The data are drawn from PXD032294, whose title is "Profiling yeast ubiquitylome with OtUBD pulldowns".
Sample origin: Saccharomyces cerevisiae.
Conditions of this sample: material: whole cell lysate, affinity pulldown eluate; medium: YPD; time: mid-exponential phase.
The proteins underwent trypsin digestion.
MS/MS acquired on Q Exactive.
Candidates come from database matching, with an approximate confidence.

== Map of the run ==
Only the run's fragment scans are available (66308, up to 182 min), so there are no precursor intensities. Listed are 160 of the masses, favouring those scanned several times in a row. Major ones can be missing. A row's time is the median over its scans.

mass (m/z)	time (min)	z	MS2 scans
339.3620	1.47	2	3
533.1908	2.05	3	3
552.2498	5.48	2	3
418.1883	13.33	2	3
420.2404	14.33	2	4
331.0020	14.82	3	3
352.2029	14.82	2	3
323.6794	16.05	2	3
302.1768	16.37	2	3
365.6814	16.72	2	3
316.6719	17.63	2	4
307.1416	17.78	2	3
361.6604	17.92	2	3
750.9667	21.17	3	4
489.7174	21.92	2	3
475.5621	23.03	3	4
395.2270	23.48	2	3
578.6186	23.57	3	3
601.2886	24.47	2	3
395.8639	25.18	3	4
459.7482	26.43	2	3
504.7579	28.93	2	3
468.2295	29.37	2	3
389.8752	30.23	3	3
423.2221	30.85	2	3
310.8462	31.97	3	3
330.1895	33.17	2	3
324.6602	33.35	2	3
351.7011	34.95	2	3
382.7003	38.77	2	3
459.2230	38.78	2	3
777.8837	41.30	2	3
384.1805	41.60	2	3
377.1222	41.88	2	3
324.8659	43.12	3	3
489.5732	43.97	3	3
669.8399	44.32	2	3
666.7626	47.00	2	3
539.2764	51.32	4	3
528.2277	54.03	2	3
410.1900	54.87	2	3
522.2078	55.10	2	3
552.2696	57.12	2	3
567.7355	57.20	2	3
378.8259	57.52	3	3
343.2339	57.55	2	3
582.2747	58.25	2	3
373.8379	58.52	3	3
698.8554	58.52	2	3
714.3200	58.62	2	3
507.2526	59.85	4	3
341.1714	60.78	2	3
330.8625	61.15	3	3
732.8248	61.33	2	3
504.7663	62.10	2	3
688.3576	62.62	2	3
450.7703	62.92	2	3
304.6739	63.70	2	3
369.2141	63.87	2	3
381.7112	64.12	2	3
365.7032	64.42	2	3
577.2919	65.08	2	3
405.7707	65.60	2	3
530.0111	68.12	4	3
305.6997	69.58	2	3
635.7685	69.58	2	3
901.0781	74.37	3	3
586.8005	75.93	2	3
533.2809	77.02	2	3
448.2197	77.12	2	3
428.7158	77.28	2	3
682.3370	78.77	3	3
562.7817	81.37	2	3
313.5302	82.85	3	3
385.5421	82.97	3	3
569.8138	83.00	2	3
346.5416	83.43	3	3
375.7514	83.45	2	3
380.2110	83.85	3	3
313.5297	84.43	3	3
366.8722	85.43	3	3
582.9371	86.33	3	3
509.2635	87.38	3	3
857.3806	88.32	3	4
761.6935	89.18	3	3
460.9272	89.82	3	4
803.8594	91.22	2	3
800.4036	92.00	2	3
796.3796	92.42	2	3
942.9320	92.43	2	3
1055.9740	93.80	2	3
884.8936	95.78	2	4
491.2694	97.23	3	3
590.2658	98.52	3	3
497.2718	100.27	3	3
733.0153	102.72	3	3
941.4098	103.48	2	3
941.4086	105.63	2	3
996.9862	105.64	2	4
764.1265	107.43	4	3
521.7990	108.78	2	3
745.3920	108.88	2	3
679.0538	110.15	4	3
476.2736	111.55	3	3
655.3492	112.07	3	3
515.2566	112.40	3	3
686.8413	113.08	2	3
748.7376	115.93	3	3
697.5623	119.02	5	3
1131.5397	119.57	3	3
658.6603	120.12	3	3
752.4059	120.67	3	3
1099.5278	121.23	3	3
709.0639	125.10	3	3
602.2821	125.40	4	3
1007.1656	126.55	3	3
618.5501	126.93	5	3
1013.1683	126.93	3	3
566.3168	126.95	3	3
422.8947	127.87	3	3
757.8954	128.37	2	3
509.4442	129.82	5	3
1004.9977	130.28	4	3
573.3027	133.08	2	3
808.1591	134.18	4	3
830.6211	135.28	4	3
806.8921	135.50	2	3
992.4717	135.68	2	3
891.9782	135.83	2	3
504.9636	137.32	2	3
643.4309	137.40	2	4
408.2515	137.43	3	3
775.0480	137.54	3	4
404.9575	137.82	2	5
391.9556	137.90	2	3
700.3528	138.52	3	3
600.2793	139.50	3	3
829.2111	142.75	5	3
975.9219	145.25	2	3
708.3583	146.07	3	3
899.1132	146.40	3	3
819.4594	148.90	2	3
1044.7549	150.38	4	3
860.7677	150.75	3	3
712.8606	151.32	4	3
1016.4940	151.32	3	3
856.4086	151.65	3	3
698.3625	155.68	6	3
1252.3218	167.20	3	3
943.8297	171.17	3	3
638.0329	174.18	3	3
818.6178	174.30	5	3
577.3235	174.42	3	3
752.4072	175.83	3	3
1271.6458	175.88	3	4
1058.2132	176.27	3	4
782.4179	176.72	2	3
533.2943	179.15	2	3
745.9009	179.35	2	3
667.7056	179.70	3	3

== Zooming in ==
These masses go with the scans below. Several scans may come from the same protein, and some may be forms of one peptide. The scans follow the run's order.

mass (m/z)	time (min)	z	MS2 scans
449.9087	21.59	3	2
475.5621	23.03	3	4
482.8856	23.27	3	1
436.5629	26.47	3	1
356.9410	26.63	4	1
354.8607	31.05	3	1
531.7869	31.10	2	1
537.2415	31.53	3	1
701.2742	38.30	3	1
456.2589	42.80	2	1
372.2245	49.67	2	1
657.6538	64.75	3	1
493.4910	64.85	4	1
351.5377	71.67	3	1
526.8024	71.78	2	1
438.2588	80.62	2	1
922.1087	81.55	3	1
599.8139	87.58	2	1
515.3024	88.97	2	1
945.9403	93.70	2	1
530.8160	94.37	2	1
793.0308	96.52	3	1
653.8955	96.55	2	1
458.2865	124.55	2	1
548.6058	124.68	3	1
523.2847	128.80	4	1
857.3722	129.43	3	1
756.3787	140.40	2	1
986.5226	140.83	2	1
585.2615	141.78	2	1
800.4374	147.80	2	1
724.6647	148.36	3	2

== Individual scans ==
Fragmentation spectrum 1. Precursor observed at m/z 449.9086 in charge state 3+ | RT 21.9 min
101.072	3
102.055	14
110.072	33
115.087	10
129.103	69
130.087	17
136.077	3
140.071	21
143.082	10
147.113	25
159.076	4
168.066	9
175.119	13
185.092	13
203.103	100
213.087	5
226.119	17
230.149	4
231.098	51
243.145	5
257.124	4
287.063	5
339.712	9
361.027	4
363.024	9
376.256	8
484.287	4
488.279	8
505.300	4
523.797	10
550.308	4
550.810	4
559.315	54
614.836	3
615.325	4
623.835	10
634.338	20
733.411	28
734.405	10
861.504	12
Interpreted peaks:
| m/z | ion |
|---|---|
| 203.103 | a(2) |
| 129.103 | y(1)-H2O |
| 559.315 | y(10)++ |
| 231.098 | b(2) |
| 733.411 | y(6) |
| 147.113 | y(1) |
| 634.338 | y(5) |
| 130.087 | y(1)-NH3 |
| 102.055 | immonium E |
| 861.504 | y(7) |
| 623.835 | y(11)++ |
| 143.082 | internal AA |
| 115.087 | internal AA-CO |
| 523.797 | y(9)++ |
| 376.256 | y(3) |
| 488.279 | y(8)++ |
| 243.145 | internal NK |
| 213.087 | b(2)-H2O |
| 550.810 | y(10)-H2O++ M+1 |
| 230.149 | internal TK |
| 505.300 | y(4) |
| 550.308 | y(10)-H2O++ |
| 257.124 | internal AAN |
| 615.325 | y(11)-NH3++ |
| 614.836 | y(11)-H2O++ |
Peptide: TEAANKVEETKK
P(correct): 99%
Protein: Protein ZEO1 (ZEO1, Q08245)

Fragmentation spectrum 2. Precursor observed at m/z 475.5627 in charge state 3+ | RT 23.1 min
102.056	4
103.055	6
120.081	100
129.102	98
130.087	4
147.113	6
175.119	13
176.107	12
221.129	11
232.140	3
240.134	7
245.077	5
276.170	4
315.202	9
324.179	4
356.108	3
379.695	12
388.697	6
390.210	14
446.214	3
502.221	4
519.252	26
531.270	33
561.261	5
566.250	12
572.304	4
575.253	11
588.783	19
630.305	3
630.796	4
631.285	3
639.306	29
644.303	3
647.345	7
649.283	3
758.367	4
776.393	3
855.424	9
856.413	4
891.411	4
Interpreted peaks:
| m/z | ion |
|---|---|
| 120.081 | immonium F |
| 639.306 | y(10)++ |
| 519.252 | y(4) |
| 390.210 | y(3) |
| 175.119 | y(1) |
| 379.695 | y(6)-H2O++ |
| 566.250 | y(9)-H2O++ |
| 575.253 | y(9)++ |
| 647.345 | y(5) |
| 388.697 | y(6)++ |
| 245.077 | internal ED |
| 324.179 | y(5)++ |
| 630.796 | y(10)-NH3++ |
| 891.411 | y(7) |
| 758.367 | y(6)-H2O |
| 502.221 | y(4)-NH3 |
| 102.056 | immonium E |
| 276.170 | b(2) |
| 631.285 | b(5)-H2O |
| 776.393 | y(6) |
| 630.305 | y(10)-H2O++ |
| 446.214 | y(7)++ |
| 649.283 | b(5) |
Peptide: FKEEDEKESQR
P(correct): 90%
Protein: Heat shock protein SSA2 (SSA2, P10592) (or a close relative)

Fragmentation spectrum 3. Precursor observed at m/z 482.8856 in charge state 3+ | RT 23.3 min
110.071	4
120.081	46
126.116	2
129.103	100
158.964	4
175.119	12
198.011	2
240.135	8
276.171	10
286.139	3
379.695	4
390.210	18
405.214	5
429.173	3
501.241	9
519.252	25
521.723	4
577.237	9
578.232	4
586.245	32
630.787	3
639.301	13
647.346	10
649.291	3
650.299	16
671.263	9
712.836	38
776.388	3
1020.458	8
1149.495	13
Compared with scan 2, this peptide measures about 21.97 Da heavier. Recurring here: that scan's b(2), y(1), y(3), y(4), y(5) and y(6). Moved by the same mass, divided by the ion's charge: scan 2's b(5) to 671.263, y(9)++ to 586.245, y(10)++ to 650.299.
Interpreted peaks:
| m/z | ion |
|---|---|
| 120.081 | immonium F |
| 586.245 | y(9)++ |
| 519.252 | y(4) |
| 390.210 | y(3) |
| 650.299 | y(10)++ |
| 175.119 | y(1) |
| 647.346 | y(5) |
| 276.171 | b(2) |
| 577.237 | y(9)-H2O++ |
| 501.241 | y(4)-H2O |
| 671.263 | b(5) |
| 405.214 | b(3) |
| 379.695 | y(6)-H2O++ |
| 521.723 | y(8)++ |
| 776.388 | y(6) |
Peptide: FKEEDEKESQR plus a sodium ion in place of a proton (+21.982 Da), site not determined
P(correct): 90%
Protein: Heat shock protein SSA2 (SSA2, P10592) (or a close relative)

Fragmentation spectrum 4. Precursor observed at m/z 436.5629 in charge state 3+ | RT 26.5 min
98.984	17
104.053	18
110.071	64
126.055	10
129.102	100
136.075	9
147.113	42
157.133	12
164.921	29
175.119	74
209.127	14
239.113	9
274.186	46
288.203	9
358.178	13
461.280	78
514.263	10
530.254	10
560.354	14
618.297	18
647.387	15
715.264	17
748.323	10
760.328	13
Interpreted peaks:
| m/z | ion |
|---|---|
| 461.280 | y(4) |
| 175.119 | y(1) |
| 104.053 | immonium M |
| 647.387 | y(6) |
| 560.354 | y(5) |
| 530.254 | b(5) |
| 748.323 | b(7) |
Peptide: KANESMSVASKR
P(correct): 90%
Protein: Mitochondrial phosphate carrier protein 2 (PIC2, P40035)

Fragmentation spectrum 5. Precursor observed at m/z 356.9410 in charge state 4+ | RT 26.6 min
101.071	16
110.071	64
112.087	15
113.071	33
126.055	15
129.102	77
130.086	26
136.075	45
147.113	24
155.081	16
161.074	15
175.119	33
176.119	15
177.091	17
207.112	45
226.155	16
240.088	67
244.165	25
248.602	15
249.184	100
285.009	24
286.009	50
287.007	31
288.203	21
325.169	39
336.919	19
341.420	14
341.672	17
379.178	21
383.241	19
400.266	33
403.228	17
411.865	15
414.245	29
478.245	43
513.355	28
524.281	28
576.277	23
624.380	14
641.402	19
Interpreted peaks: none made
Peptide: no reliable match

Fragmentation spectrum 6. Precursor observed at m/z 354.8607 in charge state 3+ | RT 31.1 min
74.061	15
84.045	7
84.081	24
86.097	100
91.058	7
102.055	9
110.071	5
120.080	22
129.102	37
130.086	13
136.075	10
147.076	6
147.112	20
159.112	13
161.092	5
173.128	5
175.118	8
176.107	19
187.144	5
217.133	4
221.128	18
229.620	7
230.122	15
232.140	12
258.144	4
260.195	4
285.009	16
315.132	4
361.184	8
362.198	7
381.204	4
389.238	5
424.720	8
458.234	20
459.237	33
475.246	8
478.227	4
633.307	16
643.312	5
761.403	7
Interpreted peaks:
| m/z | ion |
|---|---|
| 86.097 | immonium L/I |
| 129.102 | y(1)-H2O |
| 84.081 | immonium K-NH3 |
| 147.112 | y(1) |
| 633.307 | y(5) |
| 74.061 | y(1)++ |
| 130.086 | y(1)-NH3 |
| 102.055 | immonium E |
| 424.720 | y(7)++ |
| 475.246 | y(8)++ |
| 761.403 | y(6) |
| 84.045 | immonium E-H2O |
| 187.144 | a(2) |
| 389.238 | y(3) |
| 258.144 | y(2)-H2O |
| 381.204 | y(6)++ |
Peptide: ITSKEDLEK
P(correct): 99%
Protein: Ribosomal RNA-processing protein 12 (RRP12, Q12754)

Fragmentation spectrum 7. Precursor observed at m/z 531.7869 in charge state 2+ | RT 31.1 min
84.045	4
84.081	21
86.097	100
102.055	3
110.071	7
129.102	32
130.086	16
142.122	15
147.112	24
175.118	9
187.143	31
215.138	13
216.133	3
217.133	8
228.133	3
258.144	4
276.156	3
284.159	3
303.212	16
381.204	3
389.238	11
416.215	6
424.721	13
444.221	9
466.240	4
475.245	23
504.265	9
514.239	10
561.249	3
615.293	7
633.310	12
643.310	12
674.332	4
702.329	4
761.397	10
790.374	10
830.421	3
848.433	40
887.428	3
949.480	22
Same neutral mass as scan 6, in a different charge state and at about the same time. Recurring here: that scan's y(1), y(3), y(5), y(6), y(6)++, y(7)++ and y(8)++.
Interpreted peaks:
| m/z | ion |
|---|---|
| 86.097 | immonium L/I |
| 848.433 | y(7) |
| 129.102 | y(1)-H2O |
| 187.143 | a(2) |
| 147.112 | y(1) |
| 475.245 | y(8)++ |
| 949.480 | y(8) |
| 84.081 | immonium K-NH3 |
| 130.086 | y(1)-NH3 |
| 215.138 | b(2) |
| 424.721 | y(7)++ |
| 633.310 | y(5) |
| 389.238 | y(3) |
| 761.397 | y(6) |
| 504.265 | y(4) |
| 615.293 | y(5)-H2O |
| 674.332 | b(6) |
| 258.144 | y(2)-H2O |
| 466.240 | y(8)-H2O++ |
| 84.045 | immonium E-H2O |
| 381.204 | y(6)++ |
| 830.421 | y(7)-H2O |
| 102.055 | immonium E |
| 276.156 | y(2) |
| 284.159 | b(3)-H2O |
| 216.133 | internal SK |
Peptide: ITSKEDLEK
P(correct): 99%
Protein: Ribosomal RNA-processing protein 12 (RRP12, Q12754)

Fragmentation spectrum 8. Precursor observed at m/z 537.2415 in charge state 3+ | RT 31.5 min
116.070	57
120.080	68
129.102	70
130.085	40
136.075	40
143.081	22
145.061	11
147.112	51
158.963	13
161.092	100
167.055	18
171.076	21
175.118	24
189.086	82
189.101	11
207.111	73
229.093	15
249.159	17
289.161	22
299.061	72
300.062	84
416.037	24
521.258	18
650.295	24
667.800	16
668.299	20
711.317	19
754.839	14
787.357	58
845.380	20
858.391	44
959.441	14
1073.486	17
Interpreted peaks:
| m/z | ion |
|---|---|
| 161.092 | a(2) |
| 189.086 | b(2) |
| 129.102 | y(1)-H2O |
| 120.080 | immonium F |
| 787.357 | y(7) |
| 147.112 | y(1) |
| 858.391 | y(8) |
| 130.085 | y(1)-NH3 |
| 650.295 | y(6) |
| 171.076 | b(2)-H2O |
| 668.299 | y(12)++ M+1 |
| 711.317 | y(13)++ |
| 521.258 | y(5) |
| 1073.486 | y(10) |
| 667.800 | y(12)++ |
| 229.093 | internal NN |
| 959.441 | y(9) |
| 754.839 | y(14)++ |
| 145.061 | internal GS |
Peptide: TSSFNNTAHETGSEK
P(correct): 99%
Protein: Inhibitory regulator protein IRA2 (IRA2, P19158)

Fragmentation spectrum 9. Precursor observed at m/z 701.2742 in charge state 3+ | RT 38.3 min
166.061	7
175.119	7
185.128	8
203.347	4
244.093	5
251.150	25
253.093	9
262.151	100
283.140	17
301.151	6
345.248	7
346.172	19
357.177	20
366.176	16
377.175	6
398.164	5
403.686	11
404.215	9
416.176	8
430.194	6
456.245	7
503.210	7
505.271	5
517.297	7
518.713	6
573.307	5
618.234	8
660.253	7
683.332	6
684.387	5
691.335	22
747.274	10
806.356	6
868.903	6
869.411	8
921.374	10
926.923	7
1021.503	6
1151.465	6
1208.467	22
Interpreted peaks:
| m/z | ion |
|---|---|
| 262.151 | y(2) |
| 691.335 | y(6) |
| 1208.467 | y(11) |
| 346.172 | y(6)++ |
| 283.140 | b(3)-H2O |
| 403.686 | y(7)++ |
| 747.274 | b(7) |
| 618.234 | b(6) |
| 416.176 | b(4) |
| 503.210 | b(5) |
| 175.119 | y(1) |
| 806.356 | y(7) |
| 301.151 | b(3) |
| 518.713 | y(9)++ |
| 430.194 | internal DGEK |
| 377.175 | y(3) |
| 505.271 | y(4) |
| 398.164 | b(4)-H2O |
Peptide: N(deam)GKDSDEFGDDDDGEKDSR
P(correct): 98%
Protein: Ribosomal RNA-processing protein 12 (RRP12, Q12754)

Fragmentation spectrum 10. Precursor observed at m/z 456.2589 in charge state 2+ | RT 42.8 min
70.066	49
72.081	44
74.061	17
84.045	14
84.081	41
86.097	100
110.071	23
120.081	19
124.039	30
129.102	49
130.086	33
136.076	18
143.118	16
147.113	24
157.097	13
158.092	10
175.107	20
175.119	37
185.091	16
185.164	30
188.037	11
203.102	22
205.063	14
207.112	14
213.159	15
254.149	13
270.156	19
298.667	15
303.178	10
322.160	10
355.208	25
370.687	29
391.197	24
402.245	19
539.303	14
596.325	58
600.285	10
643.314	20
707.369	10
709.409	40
Interpreted peaks:
| m/z | ion |
|---|---|
| 86.097 | immonium L/I |
| 129.102 | y(1)-H2O |
| 72.081 | immonium V |
| 84.081 | immonium K-NH3 |
| 130.086 | y(1)-NH3 |
| 185.164 | a(2) |
| 147.113 | y(1) |
| 110.071 | immonium H |
| 213.159 | b(2) |
| 84.045 | immonium Q-NH3 |
| 600.285 | y(5) |
Peptide: VLVHMGQK
P(correct): 90%
Protein: Ribosome assembly protein SQT1 (SQT1, P35184)

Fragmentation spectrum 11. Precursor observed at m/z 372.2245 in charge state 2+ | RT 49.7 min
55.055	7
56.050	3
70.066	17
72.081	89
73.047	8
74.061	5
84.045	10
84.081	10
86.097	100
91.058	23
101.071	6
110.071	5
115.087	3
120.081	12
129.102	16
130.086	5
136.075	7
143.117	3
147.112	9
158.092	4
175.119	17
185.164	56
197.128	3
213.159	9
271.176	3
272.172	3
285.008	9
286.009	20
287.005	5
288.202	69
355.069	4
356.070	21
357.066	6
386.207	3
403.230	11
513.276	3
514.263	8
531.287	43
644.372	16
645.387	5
Interpreted peaks:
| m/z | ion |
|---|---|
| 86.097 | immonium L/I |
| 72.081 | immonium V |
| 288.202 | y(2) |
| 185.164 | a(2) |
| 531.287 | y(5) |
| 175.119 | y(1) |
| 644.372 | y(6) |
| 213.159 | b(2) |
| 514.263 | y(5)-NH3 |
| 158.092 | y(1)-NH3 |
| 271.176 | y(2)-NH3 |
| 513.276 | y(5)-H2O |
Peptide: VLDAGIR
P(correct): 95%
Protein: 3-isopropylmalate dehydrogenase (LEU2, P04173)

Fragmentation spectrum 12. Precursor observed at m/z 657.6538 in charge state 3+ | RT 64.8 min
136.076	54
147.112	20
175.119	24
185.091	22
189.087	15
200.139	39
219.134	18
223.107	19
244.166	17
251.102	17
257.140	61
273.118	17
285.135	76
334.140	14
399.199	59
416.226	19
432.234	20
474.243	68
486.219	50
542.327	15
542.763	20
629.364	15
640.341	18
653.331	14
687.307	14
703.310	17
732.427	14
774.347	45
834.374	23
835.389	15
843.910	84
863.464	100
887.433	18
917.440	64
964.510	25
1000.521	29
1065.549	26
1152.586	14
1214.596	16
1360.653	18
Interpreted peaks:
| m/z | ion |
|---|---|
| 843.910 | y(15)++ |
| 285.135 | b(2) |
| 474.243 | y(4) |
| 917.440 | y(16)++ |
| 257.140 | a(2) |
| 486.219 | b(8)++ |
| 774.347 | y(7) |
| 1000.521 | y(9) |
| 175.119 | y(1) |
| 542.763 | b(9)++ |
| 887.433 | y(8) |
| 703.310 | y(6) |
| 1214.596 | y(11) |
| 835.389 | y(15)-NH3++ |
Peptide: HFSNDRVDIIANDQGNR
P(correct): 99%
Protein: Heat shock protein SSA2 (SSA2, P10592)

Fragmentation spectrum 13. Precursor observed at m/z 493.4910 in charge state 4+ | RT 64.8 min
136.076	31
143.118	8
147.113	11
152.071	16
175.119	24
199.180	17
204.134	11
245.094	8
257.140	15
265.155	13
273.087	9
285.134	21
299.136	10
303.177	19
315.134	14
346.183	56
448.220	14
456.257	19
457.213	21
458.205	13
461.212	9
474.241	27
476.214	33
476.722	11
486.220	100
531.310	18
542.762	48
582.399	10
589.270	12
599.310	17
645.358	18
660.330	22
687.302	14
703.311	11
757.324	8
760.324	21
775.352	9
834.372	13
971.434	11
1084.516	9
The same neutral mass as scan 12, in a different charge state and at about the same time. The peaks in common include scan 12's b(2), b(8)++, b(9)++, y(1), y(4) and y(6).
Interpreted peaks:
| m/z | ion |
|---|---|
| 486.220 | b(8)++ |
| 346.183 | y(3) |
| 542.762 | b(9)++ |
| 474.241 | y(4) |
| 175.119 | y(1) |
| 457.213 | y(4)-NH3 |
| 285.134 | b(2) |
| 599.310 | b(10)++ |
| 257.140 | a(2) |
| 589.270 | y(5) |
| 971.434 | b(8) |
| 703.311 | y(6) |
| 1084.516 | b(9) |
Peptide: HFSNDRVDIIANDQGNR
P(correct): 99%
Protein: Heat shock protein SSA2 (SSA2, P10592)

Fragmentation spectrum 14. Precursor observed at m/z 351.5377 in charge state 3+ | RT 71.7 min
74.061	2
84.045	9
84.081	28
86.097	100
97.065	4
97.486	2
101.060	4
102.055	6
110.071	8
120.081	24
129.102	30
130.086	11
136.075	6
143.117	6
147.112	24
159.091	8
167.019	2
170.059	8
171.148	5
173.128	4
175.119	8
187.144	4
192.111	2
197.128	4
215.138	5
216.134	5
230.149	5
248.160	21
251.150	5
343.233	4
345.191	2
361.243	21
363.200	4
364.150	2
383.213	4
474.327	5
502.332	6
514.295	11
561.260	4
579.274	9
Interpreted peaks:
| m/z | ion |
|---|---|
| 86.097 | immonium L/I |
| 129.102 | y(1)-H2O |
| 84.081 | immonium K-NH3 |
| 147.112 | y(1) |
| 120.081 | immonium F |
| 248.160 | y(2) |
| 361.243 | y(3) |
| 130.086 | y(1)-NH3 |
| 579.274 | b(5) |
| 84.045 | immonium E-H2O |
| 102.055 | immonium E |
| 230.149 | y(2)-H2O |
| 215.138 | internal LT |
| 216.134 | b(2) |
| 474.327 | y(4) |
| 197.128 | internal LT-H2O |
| 343.233 | y(3)-H2O |
| 187.144 | internal LT-CO |
| 561.260 | b(5)-H2O |
| 363.200 | b(3) |
| 345.191 | b(3)-H2O |
| 364.150 | internal FSE |
| 74.061 | y(1)++ |
Peptide: SKFSEILTK
P(correct): 99%
Protein: Ribosomal RNA-processing protein 12 (RRP12, Q12754)

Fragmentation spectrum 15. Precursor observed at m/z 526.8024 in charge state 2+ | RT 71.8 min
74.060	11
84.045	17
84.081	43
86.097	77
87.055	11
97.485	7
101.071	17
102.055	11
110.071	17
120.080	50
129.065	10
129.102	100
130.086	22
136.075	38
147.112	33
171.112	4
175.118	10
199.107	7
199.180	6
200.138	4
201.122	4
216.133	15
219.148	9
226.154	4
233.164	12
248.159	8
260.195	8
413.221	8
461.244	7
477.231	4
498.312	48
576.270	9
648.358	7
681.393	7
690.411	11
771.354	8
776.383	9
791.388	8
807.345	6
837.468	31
The same neutral mass as scan 14, in a different charge state and at about the same time. Shared peaks include scan 14's b(2), y(1) and y(2).
Interpreted peaks:
| m/z | ion |
|---|---|
| 129.102 | y(1)-H2O |
| 86.097 | immonium L/I |
| 120.080 | immonium F |
| 84.081 | immonium K-NH3 |
| 147.112 | y(1) |
| 837.468 | y(7) |
| 130.086 | y(1)-NH3 |
| 84.045 | immonium E-H2O |
| 216.133 | b(2) |
| 74.060 | immonium T |
| 102.055 | immonium E |
| 248.159 | y(2) |
| 199.107 | b(2)-NH3 |
| 477.231 | internal FSEI |
Peptide: SKFSEILTK
P(correct): 99%
Protein: Ribosomal RNA-processing protein 12 (RRP12, Q12754)

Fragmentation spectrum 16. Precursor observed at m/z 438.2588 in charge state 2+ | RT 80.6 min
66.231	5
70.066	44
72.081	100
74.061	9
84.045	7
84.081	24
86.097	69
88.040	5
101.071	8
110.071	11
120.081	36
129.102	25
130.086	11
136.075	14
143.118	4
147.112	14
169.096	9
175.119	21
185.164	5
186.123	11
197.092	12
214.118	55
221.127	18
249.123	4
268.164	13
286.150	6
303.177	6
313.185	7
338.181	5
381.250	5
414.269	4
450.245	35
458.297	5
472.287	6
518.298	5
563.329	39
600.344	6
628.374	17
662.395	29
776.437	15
Interpreted peaks:
| m/z | ion |
|---|---|
| 72.081 | immonium V |
| 86.097 | immonium L/I |
| 214.118 | b(2) |
| 563.329 | y(4) |
| 120.081 | immonium F |
| 450.245 | y(3) |
| 662.395 | y(5) |
| 175.119 | y(1) |
| 776.437 | y(6) |
| 197.092 | b(2)-NH3 |
| 186.123 | a(2) |
| 101.071 | immonium Q |
| 84.045 | immonium Q-NH3 |
| 313.185 | b(3) |
| 286.150 | y(2)-NH3 |
| 303.177 | y(2) |
Peptide: VNVLFQR
P(correct): 99%
Protein: Damage-control phosphatase YMR027W (YMR027W, Q04371)

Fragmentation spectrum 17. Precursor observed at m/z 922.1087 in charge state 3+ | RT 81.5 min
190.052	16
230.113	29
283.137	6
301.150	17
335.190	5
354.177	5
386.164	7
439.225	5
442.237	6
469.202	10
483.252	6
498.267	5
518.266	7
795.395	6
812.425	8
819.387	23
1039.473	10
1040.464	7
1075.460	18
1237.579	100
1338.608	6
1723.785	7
Interpreted peaks:
| m/z | ion |
|---|---|
| 1237.579 | y(11) |
| 230.113 | internal SAA |
| 819.387 | y(7) |
| 301.150 | internal SAAA |
| 1039.473 | y(9) |
| 812.425 | b(10) |
| 386.164 | internal EQQ |
| 518.266 | y(4) |
| 1723.785 | y(16) |
| 1338.608 | y(12) |
| 795.395 | b(10)-NH3 |
| 439.225 | b(5)-H2O |
Peptide: LNSAAAAAAAAASPSNSTPTGYTAEQQSR
P(correct): 90%
Protein: Inhibitory regulator protein IRA2 (IRA2, P19158)

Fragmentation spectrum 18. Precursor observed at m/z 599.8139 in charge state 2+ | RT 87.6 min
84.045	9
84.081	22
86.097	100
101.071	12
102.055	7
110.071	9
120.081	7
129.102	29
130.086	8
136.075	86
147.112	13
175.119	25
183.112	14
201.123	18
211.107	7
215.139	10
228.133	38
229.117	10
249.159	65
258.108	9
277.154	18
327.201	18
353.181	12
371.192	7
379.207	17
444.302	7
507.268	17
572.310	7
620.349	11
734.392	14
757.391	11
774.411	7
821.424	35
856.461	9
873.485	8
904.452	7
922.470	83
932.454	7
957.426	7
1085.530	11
Interpreted peaks:
| m/z | ion |
|---|---|
| 86.097 | immonium L/I |
| 136.075 | immonium Y |
| 922.470 | y(8) |
| 249.159 | a(2) |
| 228.133 | internal NL |
| 821.424 | y(7) |
| 175.119 | y(1) |
| 277.154 | b(2) |
| 379.207 | y(3) |
| 507.268 | y(4) |
| 734.392 | y(6) |
| 101.071 | immonium Q |
| 620.349 | y(5) |
| 1085.530 | y(9) |
| 84.045 | immonium Q-NH3 |
| 120.081 | immonium F |
Peptide: LYTSNLQGFR
P(correct): 99%
Protein: Mitochondrial phosphate carrier protein 2 (PIC2, P40035)

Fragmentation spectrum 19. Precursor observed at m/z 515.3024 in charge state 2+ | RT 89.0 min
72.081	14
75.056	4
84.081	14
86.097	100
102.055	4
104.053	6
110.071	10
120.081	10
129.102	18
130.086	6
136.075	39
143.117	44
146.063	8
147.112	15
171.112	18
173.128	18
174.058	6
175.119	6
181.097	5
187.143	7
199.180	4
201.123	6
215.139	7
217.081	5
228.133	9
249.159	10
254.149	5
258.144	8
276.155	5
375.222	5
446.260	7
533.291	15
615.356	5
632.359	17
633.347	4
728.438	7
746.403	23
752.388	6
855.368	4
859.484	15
Interpreted peaks:
| m/z | ion |
|---|---|
| 86.097 | immonium L/I |
| 143.117 | a(2) |
| 746.403 | y(7) |
| 129.102 | y(1)-H2O |
| 171.112 | b(2) |
| 632.359 | y(6) |
| 533.291 | y(5) |
| 859.484 | y(8) |
| 147.112 | y(1) |
| 72.081 | immonium V |
| 84.081 | immonium K-NH3 |
| 228.133 | internal LN |
| 258.144 | y(2)-H2O |
| 446.260 | y(4) |
| 130.086 | y(1)-NH3 |
| 276.155 | y(2) |
| 375.222 | y(3) |
| 102.055 | immonium E |
Peptide: GILNVSAVEK
P(correct): 99%
Protein: Heat shock protein SSA2 (SSA2, P10592) (or a close relative)

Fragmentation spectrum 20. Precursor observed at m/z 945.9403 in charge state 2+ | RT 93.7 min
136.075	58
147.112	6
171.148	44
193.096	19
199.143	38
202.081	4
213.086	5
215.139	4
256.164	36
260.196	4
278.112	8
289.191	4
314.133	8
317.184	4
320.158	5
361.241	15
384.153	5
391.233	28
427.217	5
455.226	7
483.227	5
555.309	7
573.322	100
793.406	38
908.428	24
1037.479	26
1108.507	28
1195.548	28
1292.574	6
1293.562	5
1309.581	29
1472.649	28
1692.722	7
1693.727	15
Interpreted peaks:
| m/z | ion |
|---|---|
| 573.322 | y(5) |
| 136.075 | immonium Y |
| 171.148 | a(2) |
| 199.143 | b(2) |
| 793.406 | y(7) |
| 256.164 | b(3) |
| 1309.581 | y(12) |
| 1108.507 | y(10) |
| 1195.548 | y(11) |
| 1472.649 | y(13) |
| 1037.479 | y(9) |
| 908.428 | y(8) |
| 361.241 | y(3) |
| 314.133 | internal PDT |
| 278.112 | internal YN |
| 1692.722 | y(15) |
| 555.309 | y(5)-H2O |
| 1292.574 | y(12)-NH3 |
| 147.112 | y(1) |
| 320.158 | internal VGY |
| 427.217 | internal PDTL |
| 384.153 | internal GYY |
| 213.086 | internal PD |
| 202.081 | internal NS |
| 260.196 | y(2) |
| 215.139 | internal TL |
Peptide: VVGYYNSAEDGYPDTLK
P(correct): 99%
Protein: N-terminal acetyltransferase B complex catalytic subunit NAT3 (NAT3, Q06504)

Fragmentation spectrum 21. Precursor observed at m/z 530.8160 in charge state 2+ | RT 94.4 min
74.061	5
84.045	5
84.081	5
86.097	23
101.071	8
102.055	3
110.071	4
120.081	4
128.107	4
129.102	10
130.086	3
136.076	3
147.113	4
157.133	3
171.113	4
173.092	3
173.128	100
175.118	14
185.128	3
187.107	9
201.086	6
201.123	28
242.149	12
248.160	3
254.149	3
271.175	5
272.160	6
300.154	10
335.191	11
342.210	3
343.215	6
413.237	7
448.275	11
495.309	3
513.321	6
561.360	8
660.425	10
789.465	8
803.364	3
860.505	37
Interpreted peaks:
| m/z | ion |
|---|---|
| 173.128 | a(2) |
| 860.505 | y(8) |
| 201.123 | b(2) |
| 86.097 | immonium L/I |
| 335.191 | y(3) |
| 448.275 | y(4) |
| 660.425 | y(6) |
| 129.102 | y(1)-H2O |
| 300.154 | internal VAE |
| 561.360 | y(5) |
| 789.465 | y(7) |
| 413.237 | internal AEVI |
| 201.086 | internal AE |
| 272.160 | b(3) |
| 84.045 | immonium E-H2O |
| 84.081 | immonium K-NH3 |
| 74.061 | a(1) |
| 147.113 | y(1) |
| 171.113 | internal VA |
| 248.160 | y(2) |
| 102.055 | immonium E |
| 130.086 | y(1)-NH3 |
| 173.092 | internal AE-CO |
| 254.149 | b(3)-H2O |
Peptide: TVAEVILSTK
P(correct): 99%
Protein: Ribosomal RNA-processing protein 12 (RRP12, Q12754)

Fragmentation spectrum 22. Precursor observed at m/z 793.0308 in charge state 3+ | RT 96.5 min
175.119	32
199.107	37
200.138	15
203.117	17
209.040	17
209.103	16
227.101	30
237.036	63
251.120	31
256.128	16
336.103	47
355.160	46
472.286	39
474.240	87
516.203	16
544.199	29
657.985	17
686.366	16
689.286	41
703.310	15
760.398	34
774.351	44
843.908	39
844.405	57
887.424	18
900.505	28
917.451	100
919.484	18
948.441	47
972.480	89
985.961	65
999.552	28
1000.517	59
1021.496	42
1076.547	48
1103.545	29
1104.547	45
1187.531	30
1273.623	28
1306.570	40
Relative to scan 12, the neutral mass is about 406.13 Da heavier. The peaks in common include scan 12's y(1), y(4), y(6), y(7), y(8), y(9), y(15)++ and y(16)++. Moved by the same mass, divided by the ion's charge: that scan's b(8)++ to 689.286 (b(12)++ here).
Interpreted peaks:
| m/z | ion |
|---|---|
| 917.451 | y(16)++ |
| 474.240 | y(4) |
| 237.036 | b(2) |
| 1000.517 | y(9) |
| 844.405 | y(15)++ M+1 |
| 336.103 | b(3) |
| 774.351 | y(7) |
| 1021.496 | y(18)++ |
| 689.286 | b(12)++ |
| 843.908 | y(15)++ |
| 175.119 | y(1) |
| 544.199 | b(5) |
| 887.424 | y(8) |
| 209.040 | a(2) |
| 209.103 | internal AH |
| 516.203 | a(5) |
| 703.310 | y(6) |
Peptide: SC(mmts)VAHFSNDRVDIIANDQGNR
P(correct): 99%
Protein: Heat shock protein SSA2 (SSA2, P10592)

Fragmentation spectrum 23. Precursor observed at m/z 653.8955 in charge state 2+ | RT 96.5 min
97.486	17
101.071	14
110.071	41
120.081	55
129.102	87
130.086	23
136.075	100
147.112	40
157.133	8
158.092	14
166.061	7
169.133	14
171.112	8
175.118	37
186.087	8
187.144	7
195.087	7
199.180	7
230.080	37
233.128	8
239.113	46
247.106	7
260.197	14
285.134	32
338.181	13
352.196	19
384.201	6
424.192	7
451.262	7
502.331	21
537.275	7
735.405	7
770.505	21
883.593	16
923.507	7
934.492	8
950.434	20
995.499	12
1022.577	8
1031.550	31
Interpreted peaks:
| m/z | ion |
|---|---|
| 129.102 | y(1)-H2O |
| 110.071 | immonium H |
| 147.112 | y(1) |
| 130.086 | y(1)-NH3 |
| 770.505 | y(7) |
| 352.196 | internal THI |
| 883.593 | y(8) |
| 260.197 | y(2) |
| 101.071 | immonium Q |
| 158.092 | a(2) |
| 934.492 | b(9) |
| 186.087 | b(2) |
| 537.275 | b(5) |
| 424.192 | b(4) |
| 735.405 | b(7) |
| 451.262 | internal THIV |
Peptide: NATHIVVAQLIK
P(correct): 99%
Protein: Inhibitory regulator protein IRA2 (IRA2, P19158)

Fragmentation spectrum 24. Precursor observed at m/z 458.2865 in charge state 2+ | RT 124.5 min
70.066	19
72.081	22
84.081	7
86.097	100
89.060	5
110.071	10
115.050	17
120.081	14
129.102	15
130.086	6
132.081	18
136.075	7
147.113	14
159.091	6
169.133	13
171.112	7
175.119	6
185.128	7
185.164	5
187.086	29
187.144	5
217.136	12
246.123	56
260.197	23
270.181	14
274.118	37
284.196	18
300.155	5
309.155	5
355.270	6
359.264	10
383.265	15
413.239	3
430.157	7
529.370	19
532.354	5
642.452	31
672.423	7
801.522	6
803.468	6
Interpreted peaks:
| m/z | ion |
|---|---|
| 86.097 | immonium L/I |
| 246.123 | a(2) |
| 274.118 | b(2) |
| 642.452 | y(6) |
| 260.197 | y(2) |
| 72.081 | immonium V |
| 529.370 | y(5) |
| 284.196 | internal IAV |
| 129.102 | y(1)-H2O |
| 383.265 | internal IAVV |
| 147.113 | y(1) |
| 270.181 | internal AVV |
| 359.264 | y(3) |
| 185.128 | internal IA |
| 171.112 | internal AV |
| 84.081 | immonium K-NH3 |
| 130.086 | y(1)-NH3 |
| 159.091 | immonium W |
Peptide: SWIAVVIK
P(correct): 99%
Protein: Ribosomal RNA-processing protein 12 (RRP12, Q12754)

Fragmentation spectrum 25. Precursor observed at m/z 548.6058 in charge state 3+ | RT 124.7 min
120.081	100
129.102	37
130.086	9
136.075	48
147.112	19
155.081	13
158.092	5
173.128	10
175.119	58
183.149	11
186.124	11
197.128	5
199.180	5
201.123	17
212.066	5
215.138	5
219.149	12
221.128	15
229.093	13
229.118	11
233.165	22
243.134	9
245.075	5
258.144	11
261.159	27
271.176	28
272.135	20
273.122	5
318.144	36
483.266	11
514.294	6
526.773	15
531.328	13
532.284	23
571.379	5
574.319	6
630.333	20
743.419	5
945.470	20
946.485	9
Interpreted peaks:
| m/z | ion |
|---|---|
| 120.081 | immonium F |
| 129.102 | y(1)-H2O |
| 945.470 | y(8) |
| 630.333 | y(5) |
| 147.112 | y(1) |
| 229.093 | b(2) |
| 258.144 | y(2)-NH3 |
| 483.266 | y(4) |
| 130.086 | y(1)-NH3 |
| 212.066 | b(2)-NH3 |
| 743.419 | y(6) |
Peptide: NNLDEISDIFAHQK
P(correct): 90%
Protein: Inhibitory regulator protein IRA2 (IRA2, P19158)

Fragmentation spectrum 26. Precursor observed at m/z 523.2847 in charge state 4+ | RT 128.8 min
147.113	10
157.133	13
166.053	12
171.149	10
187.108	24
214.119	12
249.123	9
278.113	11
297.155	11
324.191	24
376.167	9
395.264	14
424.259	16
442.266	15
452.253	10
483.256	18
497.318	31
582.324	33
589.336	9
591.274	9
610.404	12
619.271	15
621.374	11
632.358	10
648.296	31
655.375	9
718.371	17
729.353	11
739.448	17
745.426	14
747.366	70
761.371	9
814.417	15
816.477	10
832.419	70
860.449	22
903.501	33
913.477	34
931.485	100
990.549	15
Interpreted peaks:
| m/z | ion |
|---|---|
| 903.501 | y(8) |
| 582.324 | b(6) |
| 483.256 | b(5) |
| 990.549 | y(9) |
| 632.358 | y(5) |
| 452.253 | y(8)++ |
| 816.477 | y(7) |
| 147.113 | y(1) |
Peptide: KPEGAVYNQISSALEDLKK
P(correct): 90%
Protein: SMY2 homolog 2 (SYH1, Q02875)

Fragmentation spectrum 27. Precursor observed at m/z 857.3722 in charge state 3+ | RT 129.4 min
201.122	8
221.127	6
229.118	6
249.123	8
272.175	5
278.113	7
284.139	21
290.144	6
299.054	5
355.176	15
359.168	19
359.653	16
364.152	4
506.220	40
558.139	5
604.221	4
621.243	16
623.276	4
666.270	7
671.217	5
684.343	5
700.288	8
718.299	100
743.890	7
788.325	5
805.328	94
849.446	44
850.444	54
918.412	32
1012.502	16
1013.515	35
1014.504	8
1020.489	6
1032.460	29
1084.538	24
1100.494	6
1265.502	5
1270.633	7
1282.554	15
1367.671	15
Interpreted peaks:
| m/z | ion |
|---|---|
| 718.299 | y(6) |
| 805.328 | y(7) |
| 506.220 | y(4) |
| 918.412 | y(8) |
| 1032.460 | y(9) |
| 359.168 | internal NPF |
| 621.243 | y(5) |
| 359.653 | y(6)++ |
| 1282.554 | y(11) |
| 249.123 | b(2) |
| 700.288 | y(6)-H2O |
| 201.122 | internal LS |
| 666.270 | b(6) |
| 278.113 | internal NY |
| 221.127 | a(2) |
| 290.144 | y(2) |
| 364.152 | b(3) |
| 604.221 | y(5)-NH3 |
Peptide: FTDSTNPFNYTSYNLSPDSEDR
P(correct): 99%
Protein: Chitin synthase 3 complex protein CSI2 (CSI2, Q08054)

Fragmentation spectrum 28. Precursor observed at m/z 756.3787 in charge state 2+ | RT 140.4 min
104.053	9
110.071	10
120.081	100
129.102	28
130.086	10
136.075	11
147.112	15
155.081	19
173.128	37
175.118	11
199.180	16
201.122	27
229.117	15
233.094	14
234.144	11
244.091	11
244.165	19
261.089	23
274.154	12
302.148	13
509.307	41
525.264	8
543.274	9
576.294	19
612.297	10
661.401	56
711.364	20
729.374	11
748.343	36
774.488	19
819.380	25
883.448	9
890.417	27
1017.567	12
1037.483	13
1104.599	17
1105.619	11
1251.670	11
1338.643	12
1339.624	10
Interpreted peaks:
| m/z | ion |
|---|---|
| 120.081 | immonium F |
| 661.401 | y(5) |
| 261.089 | b(2) |
| 774.488 | y(6) |
| 1104.599 | y(9) |
| 233.094 | a(2) |
| 1017.567 | y(8) |
| 175.118 | y(1) |
| 136.075 | immonium Y |
| 1251.670 | y(10) |
| 104.053 | immonium M |
Peptide: MEFSNEIPIYIR
P(correct): 99%
Protein: Inhibitory regulator protein IRA2 (IRA2, P19158)

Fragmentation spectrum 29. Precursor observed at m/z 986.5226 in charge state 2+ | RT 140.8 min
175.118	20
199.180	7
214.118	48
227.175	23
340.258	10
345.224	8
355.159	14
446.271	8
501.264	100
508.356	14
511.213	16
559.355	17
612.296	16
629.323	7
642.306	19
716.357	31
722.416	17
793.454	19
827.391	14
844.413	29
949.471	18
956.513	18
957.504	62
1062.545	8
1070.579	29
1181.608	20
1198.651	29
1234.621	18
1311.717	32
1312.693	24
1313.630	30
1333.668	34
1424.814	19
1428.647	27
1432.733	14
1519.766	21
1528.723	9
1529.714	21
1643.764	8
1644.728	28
Interpreted peaks: none made
Peptide: none found

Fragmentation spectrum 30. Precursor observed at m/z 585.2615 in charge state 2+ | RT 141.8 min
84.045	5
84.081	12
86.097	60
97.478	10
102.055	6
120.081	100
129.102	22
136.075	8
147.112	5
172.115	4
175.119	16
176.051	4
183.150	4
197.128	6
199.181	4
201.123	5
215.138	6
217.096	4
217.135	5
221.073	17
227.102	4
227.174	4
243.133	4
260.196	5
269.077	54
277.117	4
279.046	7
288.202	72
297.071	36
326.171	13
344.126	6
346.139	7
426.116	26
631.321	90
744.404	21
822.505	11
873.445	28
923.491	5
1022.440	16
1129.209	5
Interpreted peaks:
| m/z | ion |
|---|---|
| 120.081 | immonium F |
| 631.321 | y(5) |
| 288.202 | y(2) |
| 86.097 | immonium L/I |
| 269.077 | a(2) |
| 297.071 | b(2) |
| 873.445 | y(7) |
| 426.116 | b(3) |
| 744.404 | y(6) |
| 1022.440 | y(8) |
| 175.119 | y(1) |
| 279.046 | internal C(mmts)E |
| 215.138 | internal EL-CO |
| 102.055 | immonium E |
| 344.126 | internal PMD |
| 84.045 | immonium E-H2O |
| 243.133 | internal EL |
Peptide: FC(mmts)ELPMDLR
P(correct): 99%
Protein: Ribosomal RNA-processing protein 12 (RRP12, Q12754)

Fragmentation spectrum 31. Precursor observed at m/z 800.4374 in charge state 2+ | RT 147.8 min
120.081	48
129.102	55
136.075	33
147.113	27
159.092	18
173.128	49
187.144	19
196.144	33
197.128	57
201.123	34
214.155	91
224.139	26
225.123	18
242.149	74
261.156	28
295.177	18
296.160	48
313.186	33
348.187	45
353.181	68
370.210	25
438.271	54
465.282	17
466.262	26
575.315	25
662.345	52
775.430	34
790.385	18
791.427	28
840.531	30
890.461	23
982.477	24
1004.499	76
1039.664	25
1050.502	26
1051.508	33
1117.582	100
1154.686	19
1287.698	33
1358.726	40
Interpreted peaks:
| m/z | ion |
|---|---|
| 1117.582 | y(10) |
| 214.155 | a(2) |
| 1004.499 | y(9) |
| 242.149 | b(2) |
| 353.181 | b(4)-NH3 |
| 129.102 | y(1)-H2O |
| 662.345 | y(6) |
| 173.128 | internal LS-CO |
| 296.160 | b(3)-NH3 |
| 348.187 | y(3) |
| 1358.726 | y(13) |
| 201.123 | internal LS |
| 775.430 | y(7) |
| 313.186 | b(3) |
| 1287.698 | y(12) |
| 261.156 | y(2) |
| 791.427 | prec-H2O++ |
| 147.113 | y(1) |
| 466.262 | b(5)-NH3 |
| 224.139 | b(2)-H2O |
| 370.210 | b(4) |
| 575.315 | y(5) |
| 890.461 | y(8) |
| 225.123 | b(2)-NH3 |
| 295.177 | b(3)-H2O |
| 465.282 | b(5)-H2O |
Peptide: QLAGILNDLSNLSNK
P(correct): 99%
Protein: Ribosomal RNA-processing protein 12 (RRP12, Q12754)

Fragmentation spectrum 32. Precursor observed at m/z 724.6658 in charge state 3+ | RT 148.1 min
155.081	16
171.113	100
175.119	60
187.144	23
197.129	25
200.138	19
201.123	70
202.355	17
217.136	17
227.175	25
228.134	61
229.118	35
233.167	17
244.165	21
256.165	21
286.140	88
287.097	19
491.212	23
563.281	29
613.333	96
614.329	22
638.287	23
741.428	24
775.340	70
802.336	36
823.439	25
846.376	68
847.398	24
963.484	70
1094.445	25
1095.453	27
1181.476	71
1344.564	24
Interpreted peaks:
| m/z | ion |
|---|---|
| 171.113 | b(2) |
| 286.140 | internal GID |
| 1181.476 | y(10) |
| 775.340 | y(6) |
| 201.123 | internal ID-CO |
| 846.376 | y(7) |
| 228.134 | b(3) |
| 175.119 | y(1) |
| 802.336 | y(14)++ |
| 229.118 | internal ID |
| 1095.453 | y(9) M+1 |
| 1094.445 | y(9) |
| 1344.564 | y(11) |
| 491.212 | y(4) |
| 638.287 | y(5) |
| 200.138 | a(3) |
Peptide: AVGIDLGTTYSC(mmts)VAHFSNDR
P(correct): 99%
Protein: Heat shock protein SSA2 (SSA2, P10592) (or a close relative)

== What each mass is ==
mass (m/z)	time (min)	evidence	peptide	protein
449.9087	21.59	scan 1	TEAANKVEETKK	ZEO1
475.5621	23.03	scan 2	FKEEDEKESQR	SSA2 (or a close relative)
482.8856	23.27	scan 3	FKEEDEKESQR + a sodium ion in place of a proton (+21.982 Da) (site open)	SSA2 (or a close relative)
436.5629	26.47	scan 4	KANESMSVASKR	PIC2
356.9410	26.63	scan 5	not assigned	-
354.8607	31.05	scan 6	ITSKEDLEK	RRP12
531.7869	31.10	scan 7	ITSKEDLEK	RRP12
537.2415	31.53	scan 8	TSSFNNTAHETGSEK	IRA2
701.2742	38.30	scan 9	N(deam)GKDSDEFGDDDDGEKDSR	RRP12
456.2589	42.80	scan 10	VLVHMGQK	SQT1
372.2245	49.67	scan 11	VLDAGIR	LEU2
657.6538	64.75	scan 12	HFSNDRVDIIANDQGNR	SSA2
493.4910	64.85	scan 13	HFSNDRVDIIANDQGNR	SSA2
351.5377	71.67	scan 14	SKFSEILTK	RRP12
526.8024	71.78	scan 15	SKFSEILTK	RRP12
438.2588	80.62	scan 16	VNVLFQR	YMR027W
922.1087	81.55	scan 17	LNSAAAAAAAAASPSNSTPTGYTAEQQSR	IRA2
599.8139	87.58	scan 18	LYTSNLQGFR	PIC2
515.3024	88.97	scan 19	GILNVSAVEK	SSA2 (or a close relative)
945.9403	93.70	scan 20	VVGYYNSAEDGYPDTLK	NAT3
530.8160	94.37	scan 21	TVAEVILSTK	RRP12
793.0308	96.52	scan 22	SC(mmts)VAHFSNDRVDIIANDQGNR	SSA2
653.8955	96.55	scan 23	NATHIVVAQLIK	IRA2
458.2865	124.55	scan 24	SWIAVVIK	RRP12
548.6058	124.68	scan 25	NNLDEISDIFAHQK	IRA2
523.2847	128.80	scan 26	KPEGAVYNQISSALEDLKK	SYH1
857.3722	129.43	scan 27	FTDSTNPFNYTSYNLSPDSEDR	CSI2
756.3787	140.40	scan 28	MEFSNEIPIYIR	IRA2
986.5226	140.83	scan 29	not assigned	-
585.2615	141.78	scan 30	FC(mmts)ELPMDLR	RRP12
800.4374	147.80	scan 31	QLAGILNDLSNLSNK	RRP12
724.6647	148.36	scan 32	AVGIDLGTTYSC(mmts)VAHFSNDR	SSA2 (or a close relative)

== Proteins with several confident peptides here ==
- Scans 2, 3, 12, 13, 19, 22 and 32: 5 peptides of Heat shock protein SSA2 (SSA2, P10592). These scans cover residues 4-34, 481-490 and 522-532 of its 639 residues. 3 of the peptides could also come from a close relative.
- Scans 4 and 18: 2 peptides of Mitochondrial phosphate carrier protein 2 (PIC2, P40035). These scans cover residues 52-61 and 244-255 of its 300 residues.
- Scans 6, 7, 9, 14, 15, 21, 24, 30 and 31: 7 peptides of Ribosomal RNA-processing protein 12 (RRP12, Q12754). These scans cover residues 105-113, 211-225, 330-337, 571-579, 681-689, 826-835 and 1182-1200 of its 1228 residues.
- Scans 8, 17, 23, 25 and 28: 5 peptides of Inhibitory regulator protein IRA2 (IRA2, P19158). These scans cover residues 517-545, 629-643, 1717-1728, 1998-2009 and 2612-2625 of its 3079 residues.